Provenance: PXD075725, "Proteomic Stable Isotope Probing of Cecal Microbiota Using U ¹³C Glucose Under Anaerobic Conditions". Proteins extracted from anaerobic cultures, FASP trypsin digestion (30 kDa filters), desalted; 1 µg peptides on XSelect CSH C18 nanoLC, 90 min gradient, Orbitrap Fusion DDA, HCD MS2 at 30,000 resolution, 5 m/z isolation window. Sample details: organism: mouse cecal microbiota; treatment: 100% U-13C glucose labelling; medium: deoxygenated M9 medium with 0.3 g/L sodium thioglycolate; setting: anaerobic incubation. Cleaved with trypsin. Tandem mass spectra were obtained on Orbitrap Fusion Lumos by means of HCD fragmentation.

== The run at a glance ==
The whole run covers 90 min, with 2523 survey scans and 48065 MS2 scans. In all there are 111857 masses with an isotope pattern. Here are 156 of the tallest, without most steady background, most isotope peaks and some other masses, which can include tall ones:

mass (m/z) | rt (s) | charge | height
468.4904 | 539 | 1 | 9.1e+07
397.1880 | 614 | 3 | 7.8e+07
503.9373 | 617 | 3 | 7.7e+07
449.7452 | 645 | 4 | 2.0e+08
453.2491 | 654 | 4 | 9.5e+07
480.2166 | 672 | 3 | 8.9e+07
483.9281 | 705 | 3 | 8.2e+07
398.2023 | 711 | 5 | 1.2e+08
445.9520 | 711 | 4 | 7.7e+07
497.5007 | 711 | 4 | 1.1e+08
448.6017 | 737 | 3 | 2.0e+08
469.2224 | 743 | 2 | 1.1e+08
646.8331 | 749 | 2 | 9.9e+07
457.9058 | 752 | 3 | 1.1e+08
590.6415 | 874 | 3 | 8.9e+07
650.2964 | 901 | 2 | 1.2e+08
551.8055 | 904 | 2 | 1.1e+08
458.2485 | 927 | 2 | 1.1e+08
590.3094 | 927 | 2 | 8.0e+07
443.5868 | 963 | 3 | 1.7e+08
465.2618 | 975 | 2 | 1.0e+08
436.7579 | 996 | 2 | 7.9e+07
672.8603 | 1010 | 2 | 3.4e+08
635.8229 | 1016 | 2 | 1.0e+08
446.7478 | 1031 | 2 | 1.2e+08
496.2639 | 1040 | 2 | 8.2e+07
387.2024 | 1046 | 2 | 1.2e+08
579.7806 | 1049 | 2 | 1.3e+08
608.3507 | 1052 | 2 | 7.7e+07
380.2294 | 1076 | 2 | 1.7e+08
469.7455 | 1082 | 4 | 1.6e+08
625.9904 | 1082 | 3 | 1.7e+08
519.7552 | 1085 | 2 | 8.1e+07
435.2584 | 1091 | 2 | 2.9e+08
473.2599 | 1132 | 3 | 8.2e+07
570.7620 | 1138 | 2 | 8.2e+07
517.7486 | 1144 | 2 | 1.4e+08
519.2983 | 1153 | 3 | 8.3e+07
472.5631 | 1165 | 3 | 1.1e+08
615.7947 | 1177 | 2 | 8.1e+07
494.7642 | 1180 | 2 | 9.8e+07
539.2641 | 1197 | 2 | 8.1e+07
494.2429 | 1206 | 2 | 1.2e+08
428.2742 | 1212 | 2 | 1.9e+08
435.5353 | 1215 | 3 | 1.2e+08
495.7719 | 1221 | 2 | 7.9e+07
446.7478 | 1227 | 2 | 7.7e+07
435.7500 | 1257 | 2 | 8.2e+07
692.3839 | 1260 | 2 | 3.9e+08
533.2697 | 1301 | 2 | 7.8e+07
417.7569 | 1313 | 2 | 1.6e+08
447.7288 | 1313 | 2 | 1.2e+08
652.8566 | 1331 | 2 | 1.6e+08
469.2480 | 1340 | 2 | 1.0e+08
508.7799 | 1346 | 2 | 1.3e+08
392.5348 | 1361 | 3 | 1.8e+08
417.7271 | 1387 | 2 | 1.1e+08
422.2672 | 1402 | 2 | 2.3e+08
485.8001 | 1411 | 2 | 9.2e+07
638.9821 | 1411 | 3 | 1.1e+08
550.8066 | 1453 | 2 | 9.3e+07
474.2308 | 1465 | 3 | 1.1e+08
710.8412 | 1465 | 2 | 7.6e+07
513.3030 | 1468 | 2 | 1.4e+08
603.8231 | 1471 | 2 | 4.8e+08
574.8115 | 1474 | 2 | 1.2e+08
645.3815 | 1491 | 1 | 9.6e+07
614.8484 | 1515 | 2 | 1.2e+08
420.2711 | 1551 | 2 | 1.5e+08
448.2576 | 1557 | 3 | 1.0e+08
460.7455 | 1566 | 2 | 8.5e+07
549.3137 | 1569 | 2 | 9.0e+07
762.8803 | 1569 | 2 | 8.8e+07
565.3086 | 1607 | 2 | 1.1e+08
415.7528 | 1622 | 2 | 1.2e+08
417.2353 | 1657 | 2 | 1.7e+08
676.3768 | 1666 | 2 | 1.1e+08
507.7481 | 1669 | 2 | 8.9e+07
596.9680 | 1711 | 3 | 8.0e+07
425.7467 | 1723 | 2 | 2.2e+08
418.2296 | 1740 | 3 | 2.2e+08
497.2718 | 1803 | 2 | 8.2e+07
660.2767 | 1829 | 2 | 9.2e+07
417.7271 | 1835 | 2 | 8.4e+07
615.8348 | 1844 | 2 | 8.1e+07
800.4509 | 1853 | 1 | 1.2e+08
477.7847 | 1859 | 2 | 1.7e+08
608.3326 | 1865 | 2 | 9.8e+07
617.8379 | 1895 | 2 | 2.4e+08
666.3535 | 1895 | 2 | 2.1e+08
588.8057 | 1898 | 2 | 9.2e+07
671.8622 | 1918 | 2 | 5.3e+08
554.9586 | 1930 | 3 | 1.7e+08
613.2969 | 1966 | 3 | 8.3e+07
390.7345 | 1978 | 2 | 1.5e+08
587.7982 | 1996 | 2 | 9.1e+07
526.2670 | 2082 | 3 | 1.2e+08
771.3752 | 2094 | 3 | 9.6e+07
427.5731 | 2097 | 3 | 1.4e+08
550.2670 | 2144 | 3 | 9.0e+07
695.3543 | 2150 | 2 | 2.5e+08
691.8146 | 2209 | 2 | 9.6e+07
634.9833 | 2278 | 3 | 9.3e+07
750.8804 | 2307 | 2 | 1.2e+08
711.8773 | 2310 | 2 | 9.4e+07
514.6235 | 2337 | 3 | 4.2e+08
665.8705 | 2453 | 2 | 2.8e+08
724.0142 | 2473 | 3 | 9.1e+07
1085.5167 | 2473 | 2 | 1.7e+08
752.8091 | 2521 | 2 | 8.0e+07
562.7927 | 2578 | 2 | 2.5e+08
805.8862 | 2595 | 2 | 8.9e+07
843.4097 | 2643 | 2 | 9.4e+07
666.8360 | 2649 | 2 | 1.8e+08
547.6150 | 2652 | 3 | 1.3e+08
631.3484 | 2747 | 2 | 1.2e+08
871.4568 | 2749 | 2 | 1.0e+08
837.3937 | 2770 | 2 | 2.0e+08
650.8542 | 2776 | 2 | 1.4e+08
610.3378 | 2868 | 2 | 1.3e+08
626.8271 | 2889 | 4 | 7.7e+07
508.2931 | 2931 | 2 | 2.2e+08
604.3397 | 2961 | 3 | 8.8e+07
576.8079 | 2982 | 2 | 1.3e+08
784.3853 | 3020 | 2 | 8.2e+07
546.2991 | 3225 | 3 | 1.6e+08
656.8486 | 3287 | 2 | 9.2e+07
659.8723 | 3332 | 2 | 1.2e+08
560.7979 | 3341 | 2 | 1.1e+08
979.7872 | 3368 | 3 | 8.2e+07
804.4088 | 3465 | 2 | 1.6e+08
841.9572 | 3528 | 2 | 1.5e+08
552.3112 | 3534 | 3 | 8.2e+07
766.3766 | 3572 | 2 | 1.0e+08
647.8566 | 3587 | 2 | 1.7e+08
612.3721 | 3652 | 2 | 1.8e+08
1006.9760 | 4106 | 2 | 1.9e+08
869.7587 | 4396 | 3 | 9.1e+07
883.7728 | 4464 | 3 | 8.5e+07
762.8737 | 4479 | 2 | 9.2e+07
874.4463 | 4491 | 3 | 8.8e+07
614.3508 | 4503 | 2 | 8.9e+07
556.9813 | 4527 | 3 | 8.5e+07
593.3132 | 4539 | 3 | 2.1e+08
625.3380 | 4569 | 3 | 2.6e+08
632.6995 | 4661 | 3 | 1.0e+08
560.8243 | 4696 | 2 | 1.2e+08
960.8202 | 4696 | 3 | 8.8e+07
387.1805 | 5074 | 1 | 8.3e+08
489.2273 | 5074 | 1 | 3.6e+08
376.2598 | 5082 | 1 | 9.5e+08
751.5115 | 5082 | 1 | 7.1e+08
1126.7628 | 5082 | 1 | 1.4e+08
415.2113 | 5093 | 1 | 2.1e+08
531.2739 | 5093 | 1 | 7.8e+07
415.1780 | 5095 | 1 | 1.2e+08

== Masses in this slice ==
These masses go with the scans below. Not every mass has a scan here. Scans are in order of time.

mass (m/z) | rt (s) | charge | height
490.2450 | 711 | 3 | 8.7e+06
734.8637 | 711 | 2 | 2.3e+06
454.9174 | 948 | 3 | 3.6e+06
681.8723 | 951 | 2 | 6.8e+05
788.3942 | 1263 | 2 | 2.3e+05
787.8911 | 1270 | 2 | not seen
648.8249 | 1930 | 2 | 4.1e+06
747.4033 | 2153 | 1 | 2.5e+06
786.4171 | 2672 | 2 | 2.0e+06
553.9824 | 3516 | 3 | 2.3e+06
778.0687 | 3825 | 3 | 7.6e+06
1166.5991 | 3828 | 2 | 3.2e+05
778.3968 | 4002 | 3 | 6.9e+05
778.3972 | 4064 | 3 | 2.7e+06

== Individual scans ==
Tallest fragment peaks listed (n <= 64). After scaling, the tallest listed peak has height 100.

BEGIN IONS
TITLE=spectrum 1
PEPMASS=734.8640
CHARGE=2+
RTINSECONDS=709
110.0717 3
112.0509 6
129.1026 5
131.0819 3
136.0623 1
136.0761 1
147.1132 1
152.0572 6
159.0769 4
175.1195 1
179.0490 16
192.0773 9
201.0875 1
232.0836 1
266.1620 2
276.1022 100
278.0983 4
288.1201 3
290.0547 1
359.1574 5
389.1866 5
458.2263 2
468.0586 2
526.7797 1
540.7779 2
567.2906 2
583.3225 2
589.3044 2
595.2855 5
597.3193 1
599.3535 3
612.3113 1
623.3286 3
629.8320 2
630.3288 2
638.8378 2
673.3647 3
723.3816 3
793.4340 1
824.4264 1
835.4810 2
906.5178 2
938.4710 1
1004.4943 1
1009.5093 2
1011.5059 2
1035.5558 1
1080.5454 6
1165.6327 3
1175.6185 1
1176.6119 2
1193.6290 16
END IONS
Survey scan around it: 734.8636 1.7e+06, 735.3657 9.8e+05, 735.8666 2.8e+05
Interpretation: SAEAVHKTNAALPC[Carbamidomethyl]
Conf.: near certain
Fragment annotation: y1 +C[Carbamidomethyl] (179.0490), y2 +P (276.1022), y3 +L (389.1866), y9 (1011.5059), b2 +SA (159.0769), b3 +E (288.1201), b4 +A (359.1574), b5 +V (458.2263), b6 +H (595.2855), b7 +K (723.3816), b8 +T (824.4264), b9 +N (938.4710), b10 +A (1009.5093), b11 +A (1080.5454), b11++ (540.7779), b12 +L (1193.6290), b12++ (597.3193), b12-H2O (1175.6185), b12-NH3 (1176.6119), a2 (131.0819), a6 (567.2906), a12 (1165.6327), int. AE (201.0875), int. HK (266.1620), imm H (110.0717)

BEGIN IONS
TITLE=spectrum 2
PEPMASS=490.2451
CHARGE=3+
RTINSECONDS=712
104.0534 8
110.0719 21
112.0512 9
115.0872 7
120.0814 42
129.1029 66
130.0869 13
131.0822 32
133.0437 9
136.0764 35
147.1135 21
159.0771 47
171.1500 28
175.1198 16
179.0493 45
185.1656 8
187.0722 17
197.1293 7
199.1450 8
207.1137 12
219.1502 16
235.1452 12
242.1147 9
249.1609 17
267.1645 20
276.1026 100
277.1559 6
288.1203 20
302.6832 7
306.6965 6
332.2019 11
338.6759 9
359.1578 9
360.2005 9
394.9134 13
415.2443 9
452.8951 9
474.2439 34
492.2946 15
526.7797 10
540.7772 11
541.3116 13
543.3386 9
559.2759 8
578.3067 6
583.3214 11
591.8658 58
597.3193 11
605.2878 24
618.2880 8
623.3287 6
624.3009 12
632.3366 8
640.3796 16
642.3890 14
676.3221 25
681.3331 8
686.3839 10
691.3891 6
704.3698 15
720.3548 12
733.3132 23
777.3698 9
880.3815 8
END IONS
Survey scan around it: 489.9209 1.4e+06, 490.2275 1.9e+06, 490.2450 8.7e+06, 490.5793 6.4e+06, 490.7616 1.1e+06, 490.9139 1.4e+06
Same neutral mass as scan 1, in a different charge state and at about the same time. The peaks in common include scan 1's b2, b3, b4, b11++, b12++, y1 and y2.
Interpretation: SAEAVHKTNAALPC[Carbamidomethyl]
Conf.: very likely
Fragment annotation: y1 +C[Carbamidomethyl] (179.0493), y2 +P (276.1026), b2 +SA (159.0771), b3 +E (288.1203), b4 +A (359.1578), b11++ (540.7772), b12++ +L (597.3193), a2 (131.0822), imm H (110.0719), imm C(cam) (133.0437)

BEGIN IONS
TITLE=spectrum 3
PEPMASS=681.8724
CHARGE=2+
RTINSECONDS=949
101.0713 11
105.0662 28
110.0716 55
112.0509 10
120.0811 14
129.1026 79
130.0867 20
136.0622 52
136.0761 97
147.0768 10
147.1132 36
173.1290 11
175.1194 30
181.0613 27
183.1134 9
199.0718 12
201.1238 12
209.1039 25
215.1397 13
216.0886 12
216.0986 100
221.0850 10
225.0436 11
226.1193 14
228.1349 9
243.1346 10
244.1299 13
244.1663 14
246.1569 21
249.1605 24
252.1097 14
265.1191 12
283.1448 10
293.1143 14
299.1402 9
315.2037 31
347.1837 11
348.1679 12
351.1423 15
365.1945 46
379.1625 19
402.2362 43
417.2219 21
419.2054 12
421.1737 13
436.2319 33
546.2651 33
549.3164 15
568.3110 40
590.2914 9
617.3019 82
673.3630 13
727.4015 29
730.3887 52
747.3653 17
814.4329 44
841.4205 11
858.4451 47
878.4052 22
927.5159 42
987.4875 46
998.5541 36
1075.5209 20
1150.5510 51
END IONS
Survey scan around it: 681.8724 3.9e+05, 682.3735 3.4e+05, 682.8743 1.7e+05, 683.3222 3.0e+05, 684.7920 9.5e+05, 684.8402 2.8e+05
Interpretation: INHAISPLDSPAK
Conf.: near certain
Fragment annotation: y1 +K (147.1132), y3 +PA (315.2037), y4 +S (402.2362), y7 +PLD (727.4015), y8 +S (814.4329), y9 +I (927.5159), y10 +A (998.5541), y11++ +H (568.3110), b2 +IN (228.1349), b3 +H (365.1945), b4 +A (436.2319), b5 +I (549.3164), y1-H2O (129.1026), y1-NH3 (130.0867), y2-NH3 (201.1238), b3-H2O (347.1837), b3-NH3 (348.1679), b4-NH3 (419.2054), p-NH3++ (673.3630), imm H (110.0716)

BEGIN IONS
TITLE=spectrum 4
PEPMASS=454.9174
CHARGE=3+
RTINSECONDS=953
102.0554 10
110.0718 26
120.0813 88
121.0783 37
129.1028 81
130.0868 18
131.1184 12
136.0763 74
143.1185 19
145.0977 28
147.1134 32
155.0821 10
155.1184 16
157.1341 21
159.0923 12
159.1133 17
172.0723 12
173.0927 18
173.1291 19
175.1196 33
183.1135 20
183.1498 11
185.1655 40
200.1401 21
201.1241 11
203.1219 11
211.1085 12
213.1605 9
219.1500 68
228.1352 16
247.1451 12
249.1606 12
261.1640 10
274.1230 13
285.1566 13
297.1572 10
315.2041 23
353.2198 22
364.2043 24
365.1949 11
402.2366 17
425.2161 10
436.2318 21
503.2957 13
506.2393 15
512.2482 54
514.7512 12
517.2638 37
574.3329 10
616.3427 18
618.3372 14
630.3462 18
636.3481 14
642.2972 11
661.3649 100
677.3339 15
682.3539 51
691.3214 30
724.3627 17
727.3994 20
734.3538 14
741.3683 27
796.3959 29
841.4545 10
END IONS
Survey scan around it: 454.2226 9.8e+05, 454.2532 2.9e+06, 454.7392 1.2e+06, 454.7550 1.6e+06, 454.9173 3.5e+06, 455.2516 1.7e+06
Same neutral mass as scan 3, at another charge and at about the same time. Recurring here: scan 3's b2, b3, b4, y1, y3, y4 and y7.
Interpretation: INHAISPLDSPAK
Conf.: near certain
Fragment annotation: y1 +K (147.1134), y3 +PA (315.2041), y4 +S (402.2366), y5 +D (517.2638), y6 +L (630.3462), y7 +P (727.3994), y7++ (364.2043), b2 +IN (228.1352), b3 +H (365.1949), b4 +A (436.2318), b6 +IS (636.3481), y1-H2O (129.1028), y1-NH3 (130.0868), y2-NH3 (201.1241), b2-NH3 (211.1085), b6-H2O (618.3372), a2 (200.1401), imm H (110.0718)

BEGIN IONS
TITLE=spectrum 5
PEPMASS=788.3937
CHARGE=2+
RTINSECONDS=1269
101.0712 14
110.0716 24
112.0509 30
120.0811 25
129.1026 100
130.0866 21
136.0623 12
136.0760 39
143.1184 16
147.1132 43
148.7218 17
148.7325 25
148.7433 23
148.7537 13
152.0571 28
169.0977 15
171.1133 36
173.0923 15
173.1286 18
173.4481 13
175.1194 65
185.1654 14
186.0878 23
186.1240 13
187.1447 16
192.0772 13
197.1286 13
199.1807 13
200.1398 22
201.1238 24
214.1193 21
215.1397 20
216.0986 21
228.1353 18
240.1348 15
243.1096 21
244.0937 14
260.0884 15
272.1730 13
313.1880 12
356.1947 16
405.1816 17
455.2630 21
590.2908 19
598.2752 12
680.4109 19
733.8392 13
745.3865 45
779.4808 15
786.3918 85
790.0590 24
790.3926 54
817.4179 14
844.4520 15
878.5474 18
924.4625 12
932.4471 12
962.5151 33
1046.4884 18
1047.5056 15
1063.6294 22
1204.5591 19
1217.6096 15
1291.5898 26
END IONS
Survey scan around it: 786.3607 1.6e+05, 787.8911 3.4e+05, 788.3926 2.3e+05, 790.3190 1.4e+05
Interpretation: VAISSANDNIEQASR with an M+1 precursor
Conf.: near certain
Fragment annotation: y1 +R (175.1194), y5 (590.2908), y7 +NI (817.4179), y8 +D (932.4471), y9 +N (1046.4884), y11 +SA (1204.5591), y12 +S (1291.5898), b2 +VA (171.1133), a2 (143.1184), imm Q (101.0712)

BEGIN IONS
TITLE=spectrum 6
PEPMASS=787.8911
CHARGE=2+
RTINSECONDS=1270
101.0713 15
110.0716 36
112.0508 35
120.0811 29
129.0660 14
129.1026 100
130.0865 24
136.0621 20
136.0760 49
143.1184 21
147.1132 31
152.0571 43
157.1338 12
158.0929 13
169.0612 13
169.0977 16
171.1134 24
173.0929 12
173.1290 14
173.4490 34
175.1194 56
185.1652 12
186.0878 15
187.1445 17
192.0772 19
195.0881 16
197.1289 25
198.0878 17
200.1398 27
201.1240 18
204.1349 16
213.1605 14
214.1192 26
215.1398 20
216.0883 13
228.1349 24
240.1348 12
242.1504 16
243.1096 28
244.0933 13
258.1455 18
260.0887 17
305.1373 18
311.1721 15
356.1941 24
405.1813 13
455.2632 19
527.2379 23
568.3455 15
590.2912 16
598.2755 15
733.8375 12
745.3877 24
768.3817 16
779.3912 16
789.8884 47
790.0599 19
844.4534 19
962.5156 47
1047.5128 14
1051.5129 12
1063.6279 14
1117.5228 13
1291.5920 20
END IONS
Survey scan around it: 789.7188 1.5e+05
Interpretation: VAISSANDNIEQASR
Conf.: likely
Fragment annotation: y1 +R (175.1194), y5 (590.2912), y10 (1117.5228), y12 +SS (1291.5920), b2 +VA (171.1134), y1-NH3 (158.0929), a2 (143.1184), imm Q (101.0713)

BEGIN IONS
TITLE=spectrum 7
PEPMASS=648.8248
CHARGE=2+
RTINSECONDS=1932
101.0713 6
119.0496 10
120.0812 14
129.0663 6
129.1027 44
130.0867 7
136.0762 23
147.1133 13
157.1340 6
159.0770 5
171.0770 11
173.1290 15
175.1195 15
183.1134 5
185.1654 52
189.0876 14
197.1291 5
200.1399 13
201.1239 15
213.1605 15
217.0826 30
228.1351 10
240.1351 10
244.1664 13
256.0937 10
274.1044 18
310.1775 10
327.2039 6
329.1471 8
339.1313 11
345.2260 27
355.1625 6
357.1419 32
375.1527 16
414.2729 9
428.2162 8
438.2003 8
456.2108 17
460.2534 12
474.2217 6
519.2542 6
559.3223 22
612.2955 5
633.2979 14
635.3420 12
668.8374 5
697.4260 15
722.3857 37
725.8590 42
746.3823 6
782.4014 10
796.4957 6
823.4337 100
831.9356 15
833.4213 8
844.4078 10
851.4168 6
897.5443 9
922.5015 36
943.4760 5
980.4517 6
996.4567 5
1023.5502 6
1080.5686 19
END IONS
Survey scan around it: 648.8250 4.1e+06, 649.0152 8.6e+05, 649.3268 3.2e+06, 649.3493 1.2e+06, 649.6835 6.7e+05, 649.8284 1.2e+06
Interpretation: TDGTVTYVDGLR
Conf.: near certain
Fragment annotation: y1 +R (175.1195), y3 +GL (345.2260), y4 +D (460.2534), y5 +V (559.3223), y6 +Y (722.3857), y7 +T (823.4337), y8 +V (922.5015), y9 +T (1023.5502), y10 +G (1080.5686), b2 +TD (217.0826), b3 +G (274.1044), b4 +T (375.1527), b5 +V (474.2217), b3-H2O (256.0937), b4-H2O (357.1419), b5-H2O (456.2108), a2 (189.0876), int. TV-CO (173.1290), int. TV-H2O (183.1134), int. TV (201.1239), imm Y (136.0762)
Probable co-eluting peptide: TGFRQEYNLSINGGTER, charge 3, m/z 647.99; its peaks: b2 (159.0770), y5 (519.2542), y6 (633.2979), y7 (746.3823), b8 (996.4567)

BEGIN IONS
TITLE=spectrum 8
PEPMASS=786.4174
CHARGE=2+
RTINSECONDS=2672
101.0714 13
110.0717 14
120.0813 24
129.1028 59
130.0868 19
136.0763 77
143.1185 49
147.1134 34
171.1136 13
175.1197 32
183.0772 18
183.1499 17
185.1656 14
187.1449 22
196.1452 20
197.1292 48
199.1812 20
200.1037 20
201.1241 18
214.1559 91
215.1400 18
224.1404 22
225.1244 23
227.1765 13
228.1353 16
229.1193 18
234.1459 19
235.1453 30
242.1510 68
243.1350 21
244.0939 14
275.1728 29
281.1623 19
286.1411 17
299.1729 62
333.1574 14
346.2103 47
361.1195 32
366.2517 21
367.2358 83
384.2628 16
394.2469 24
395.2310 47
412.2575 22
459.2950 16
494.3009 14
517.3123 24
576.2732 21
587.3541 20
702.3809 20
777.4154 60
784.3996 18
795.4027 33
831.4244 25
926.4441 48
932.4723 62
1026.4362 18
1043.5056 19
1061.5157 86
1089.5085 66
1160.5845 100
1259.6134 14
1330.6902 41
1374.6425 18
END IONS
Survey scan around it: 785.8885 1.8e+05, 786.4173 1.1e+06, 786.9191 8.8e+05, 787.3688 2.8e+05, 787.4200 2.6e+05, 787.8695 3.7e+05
Interpretation: QLGIVETEDQIAGAK
Conf.: near certain
Fragment annotation: y1 +K (147.1134), y3 +GA (275.1728), y4 +A (346.2103), y5 +I (459.2950), y6 +Q (587.3541), y7 +D (702.3809), y8 +E (831.4244), y9 +T (932.4723), y10 +E (1061.5157), y11 +V (1160.5845), y13 +GI (1330.6902), b2 +QL (242.1510), b3 +G (299.1729), b4 +I (412.2575), y1-H2O (129.1028), y1-NH3 (130.0868), y2-NH3 (201.1241), y10-H2O (1043.5056), b2-H2O (224.1404), b2-NH3 (225.1244), b3-H2O (281.1623), b4-H2O (394.2469), b4-NH3 (395.2310), b5-NH3 (494.3009), a1 (101.0714), a2 (214.1559), a4 (384.2628), p-H2O++ (777.4154), int. LG-CO (143.1185), int. LG (171.1136), int. AGA (200.1037), int. VE (229.1193), int. DQ (244.0939)

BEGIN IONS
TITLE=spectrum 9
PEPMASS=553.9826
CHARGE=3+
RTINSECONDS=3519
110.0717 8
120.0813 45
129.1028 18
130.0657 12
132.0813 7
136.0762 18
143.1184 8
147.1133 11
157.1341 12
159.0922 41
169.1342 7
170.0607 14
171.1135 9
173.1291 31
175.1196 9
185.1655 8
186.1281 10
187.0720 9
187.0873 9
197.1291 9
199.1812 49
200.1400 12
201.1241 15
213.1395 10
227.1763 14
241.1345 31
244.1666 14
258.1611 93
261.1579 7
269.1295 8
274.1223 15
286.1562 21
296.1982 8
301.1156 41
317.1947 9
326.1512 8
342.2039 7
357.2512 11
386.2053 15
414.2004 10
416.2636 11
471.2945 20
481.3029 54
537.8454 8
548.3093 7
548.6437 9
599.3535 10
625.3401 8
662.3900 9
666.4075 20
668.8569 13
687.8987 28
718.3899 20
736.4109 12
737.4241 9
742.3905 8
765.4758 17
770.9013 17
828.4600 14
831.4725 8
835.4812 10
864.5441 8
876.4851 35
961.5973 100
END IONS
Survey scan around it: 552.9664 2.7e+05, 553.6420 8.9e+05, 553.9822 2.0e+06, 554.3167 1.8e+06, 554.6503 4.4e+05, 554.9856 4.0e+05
Interpretation: WVGENLPVVLHVAAR
Conf.: near certain
Fragment annotation: y1 +R (175.1196), y3 +AA (317.1947), y4 +V (416.2636), y6 +LH (666.4075), y7 +V (765.4758), y8 +V (864.5441), y9 +P (961.5973), y9++ (481.3029), y10++ +L (537.8454), y13++ +GEN (687.8987), b2 +WV (286.1562), a2 (258.1611), p-NH3+++ (548.3093), int. PVV (296.1982), int. GEN (301.1156), int. GENL (414.2004), imm H (110.0717), imm W (159.0922), p-NH3+++ 13C (548.6437)

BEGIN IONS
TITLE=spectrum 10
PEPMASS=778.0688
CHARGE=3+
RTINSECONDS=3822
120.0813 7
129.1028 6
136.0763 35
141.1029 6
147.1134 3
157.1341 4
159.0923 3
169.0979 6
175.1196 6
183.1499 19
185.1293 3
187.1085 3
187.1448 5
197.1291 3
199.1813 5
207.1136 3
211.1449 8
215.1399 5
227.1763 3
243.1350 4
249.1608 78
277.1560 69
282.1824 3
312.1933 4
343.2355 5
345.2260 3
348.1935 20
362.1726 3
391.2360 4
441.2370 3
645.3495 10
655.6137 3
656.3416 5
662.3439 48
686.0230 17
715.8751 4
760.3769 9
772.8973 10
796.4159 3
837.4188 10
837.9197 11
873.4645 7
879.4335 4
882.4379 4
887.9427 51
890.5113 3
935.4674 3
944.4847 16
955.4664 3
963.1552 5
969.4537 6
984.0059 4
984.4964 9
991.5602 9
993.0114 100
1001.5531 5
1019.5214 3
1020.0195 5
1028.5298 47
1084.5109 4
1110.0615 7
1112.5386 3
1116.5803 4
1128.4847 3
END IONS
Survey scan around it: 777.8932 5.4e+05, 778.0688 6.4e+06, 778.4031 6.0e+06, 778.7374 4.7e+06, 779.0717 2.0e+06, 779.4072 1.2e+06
Interpretation: LYAPITENGGSIDKIDNWGLR
Conf.: near certain
Fragment annotation: y1 +R (175.1196), y3 +GL (345.2260), y5 +NW (645.3495), y6 +D (760.3769), y7 +I (873.4645), y8 +K (1001.5531), y9 +D (1116.5803), y13++ (715.8751), y14++ +N (772.8973), y15++ +E (837.4188), y16++ +T (887.9427), y17++ +I (944.4847), y18++ +P (993.0114), y18+++ (662.3439), y19++ +A (1028.5298), y19+++ (686.0230), y20++ +Y (1110.0615), b2 +LY (277.1560), b3 +A (348.1935), y16-NH3++ (879.4335), y18-H2O++ (984.0059), y18-NH3++ (984.4964), y19-H2O++ (1019.5214), y19-NH3++ (1020.0195), a2 (249.1608), int. AP-CO (141.1029), int. AP (169.0979), int. PI-CO (183.1499), int. IT-CO (187.1448), int. IT-H2O (197.1291), int. PI (211.1449), int. IT (215.1399), int. API (282.1824), int. PIT (312.1933), int. PITE (441.2370), imm Y (136.0763), imm W (159.0923), y15++ 13C (837.9197)

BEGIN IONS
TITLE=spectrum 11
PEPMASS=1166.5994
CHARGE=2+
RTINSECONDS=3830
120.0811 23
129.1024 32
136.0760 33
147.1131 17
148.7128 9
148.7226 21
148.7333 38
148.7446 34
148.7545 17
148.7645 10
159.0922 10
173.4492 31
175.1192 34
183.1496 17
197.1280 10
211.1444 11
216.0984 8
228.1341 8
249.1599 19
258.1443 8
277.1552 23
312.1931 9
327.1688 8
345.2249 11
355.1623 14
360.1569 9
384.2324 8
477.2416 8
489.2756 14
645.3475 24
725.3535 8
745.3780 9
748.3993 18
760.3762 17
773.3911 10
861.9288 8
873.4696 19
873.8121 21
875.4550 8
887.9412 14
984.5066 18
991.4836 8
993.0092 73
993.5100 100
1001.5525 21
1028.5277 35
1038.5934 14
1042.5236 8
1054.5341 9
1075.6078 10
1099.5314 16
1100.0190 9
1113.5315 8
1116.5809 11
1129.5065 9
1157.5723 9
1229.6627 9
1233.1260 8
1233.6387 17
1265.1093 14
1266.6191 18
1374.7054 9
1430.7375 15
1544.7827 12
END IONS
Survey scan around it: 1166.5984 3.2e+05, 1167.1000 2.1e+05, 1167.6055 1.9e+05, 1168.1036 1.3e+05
The same neutral mass as scan 10, in a different charge state and at about the same time. The peaks in common include that scan's y3, y5, y6, y8, y9, y16++, y18++ and y19++.
Interpretation: LYAPITENGGSIDKIDNWGLR
Conf.: near certain
Fragment annotation: y1 +R (175.1192), y3 +GL (345.2249), y5 +NW (645.3475), y6 +D (760.3762), y8 +KI (1001.5525), y9 +D (1116.5809), y10 +I (1229.6627), y13 +GGS (1430.7375), y14 +N (1544.7827), y16++ +TE (887.9412), y18++ +PI (993.0092), y19++ +A (1028.5277), b2 +LY (277.1552), a2 (249.1599), int. GSI (258.1443), int. PIT (312.1931), imm Y (136.0760), imm W (159.0922), y18++ 13C (993.5100)

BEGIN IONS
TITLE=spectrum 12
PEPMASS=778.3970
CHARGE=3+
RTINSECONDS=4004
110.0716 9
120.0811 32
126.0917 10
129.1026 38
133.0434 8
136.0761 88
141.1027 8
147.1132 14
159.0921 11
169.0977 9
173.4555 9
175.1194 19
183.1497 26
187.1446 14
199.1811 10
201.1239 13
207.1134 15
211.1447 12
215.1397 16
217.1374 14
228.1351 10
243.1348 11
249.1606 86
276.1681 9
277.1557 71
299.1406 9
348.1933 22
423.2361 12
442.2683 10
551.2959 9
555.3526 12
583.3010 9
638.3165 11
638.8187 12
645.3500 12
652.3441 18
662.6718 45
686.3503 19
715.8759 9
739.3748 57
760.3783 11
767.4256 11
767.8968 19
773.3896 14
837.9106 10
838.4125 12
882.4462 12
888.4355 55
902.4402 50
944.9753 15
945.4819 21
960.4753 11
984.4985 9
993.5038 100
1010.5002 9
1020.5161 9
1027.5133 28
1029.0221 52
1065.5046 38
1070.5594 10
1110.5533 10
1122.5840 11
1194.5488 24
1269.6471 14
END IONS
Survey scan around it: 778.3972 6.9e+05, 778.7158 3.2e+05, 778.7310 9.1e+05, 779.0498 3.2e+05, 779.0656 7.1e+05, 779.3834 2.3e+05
Against scan 10, the neutral mass is about 0.98 Da heavier. The peaks in common include that scan's b2, b3, y1, y5, y6 and y13++. Moved by the same mass, divided by the ion's charge: scan 10's y14++ to 773.3896, y15++ to 837.9106, y16++ to 888.4355, y17++ to 944.9753, y18++ to 993.5038.
Interpretation: LYAPITEN[Deamidated]GGSIDKIDNWGLR
Conf.: near certain
Fragment annotation: y1 +R (175.1194), y5 (645.3500), y6 +D (760.3783), y13++ (715.8759), y14++ +N[Deamidated] (773.3896), y15++ +E (837.9106), y16++ +T (888.4355), y17++ +I (944.9753), y18++ +P (993.5038), y18+++ (662.6718), y19++ +A (1029.0221), y19+++ (686.3503), y20++ +Y (1110.5533), b2 +LY (277.1557), b3 +A (348.1933), b9 (960.4753), y18-H2O++ (984.4985), y19-NH3++ (1020.5161), a2 (249.1606), int. AP-CO (141.1027), int. AP (169.0977), int. PI-CO (183.1497), int. IT-CO (187.1446), int. SI (201.1239), int. PI (211.1447), int. IT (215.1397), imm Y (136.0761), imm W (159.0921), y15++ 13C (838.4125), y17++ 13C (945.4819)

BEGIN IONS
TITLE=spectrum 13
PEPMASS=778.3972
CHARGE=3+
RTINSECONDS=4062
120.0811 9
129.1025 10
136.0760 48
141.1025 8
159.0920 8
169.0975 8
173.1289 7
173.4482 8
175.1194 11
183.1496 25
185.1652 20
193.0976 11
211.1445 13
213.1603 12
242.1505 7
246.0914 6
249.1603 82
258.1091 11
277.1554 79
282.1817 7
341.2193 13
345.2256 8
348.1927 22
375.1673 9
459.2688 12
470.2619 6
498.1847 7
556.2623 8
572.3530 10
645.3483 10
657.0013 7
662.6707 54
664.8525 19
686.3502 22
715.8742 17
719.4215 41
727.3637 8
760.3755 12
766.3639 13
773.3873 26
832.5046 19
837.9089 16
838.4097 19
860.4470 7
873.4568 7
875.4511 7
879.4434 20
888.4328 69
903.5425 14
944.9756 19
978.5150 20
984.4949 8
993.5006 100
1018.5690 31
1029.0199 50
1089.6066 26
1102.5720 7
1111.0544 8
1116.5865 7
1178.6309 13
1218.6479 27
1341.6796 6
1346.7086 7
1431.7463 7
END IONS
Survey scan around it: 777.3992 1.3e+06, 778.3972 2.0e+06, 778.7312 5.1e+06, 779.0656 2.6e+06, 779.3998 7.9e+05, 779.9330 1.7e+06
Same precursor as scan 12. The peaks in common include that scan's y14++, y15++, y16++, y17++, y18++, y18+++, y19++ and y19+++.
Interpretation: LYAPITEN[Deamidated]GGSIDKIDNWGLR
Conf.: near certain
Fragment annotation: y1 +R (175.1194), y3 +GL (345.2256), y5 +NW (645.3483), y6 +D (760.3755), y7 +I (873.4568), y9 +DK (1116.5865), y13++ (715.8742), y14++ +N[Deamidated] (773.3873), y15++ +E (837.9089), y16++ +T (888.4328), y17++ +I (944.9756), y18++ +P (993.5006), y18+++ (662.6707), y19++ +A (1029.0199), y19+++ (686.3502), b2 +LY (277.1554), b3 +A (348.1927), y18-H2O++ (984.4949), a2 (249.1603), int. AP-CO (141.1025), int. AP (169.0975), int. PI-CO (183.1496), int. PI (211.1445), int. API (282.1817), int. PITEN[Deamidated] (556.2623), imm Y (136.0760), imm W (159.0920), y15++ 13C (838.4097)

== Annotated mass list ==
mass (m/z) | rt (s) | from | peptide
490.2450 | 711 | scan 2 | SAEAVHKTNAALPC[Carbamidomethyl]
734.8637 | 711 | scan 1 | SAEAVHKTNAALPC[Carbamidomethyl]
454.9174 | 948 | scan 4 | INHAISPLDSPAK
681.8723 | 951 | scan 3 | INHAISPLDSPAK
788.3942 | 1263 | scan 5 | VAISSANDNIEQASR with an M+1 precursor
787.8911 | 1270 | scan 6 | VAISSANDNIEQASR (uncertain)
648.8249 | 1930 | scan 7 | TDGTVTYVDGLR
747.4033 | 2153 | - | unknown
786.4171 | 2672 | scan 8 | QLGIVETEDQIAGAK
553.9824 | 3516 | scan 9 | WVGENLPVVLHVAAR
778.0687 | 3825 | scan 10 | LYAPITENGGSIDKIDNWGLR
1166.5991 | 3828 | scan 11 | LYAPITENGGSIDKIDNWGLR
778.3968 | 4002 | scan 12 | LYAPITEN[Deamidated]GGSIDKIDNWGLR
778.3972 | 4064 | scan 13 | LYAPITEN[Deamidated]GGSIDKIDNWGLR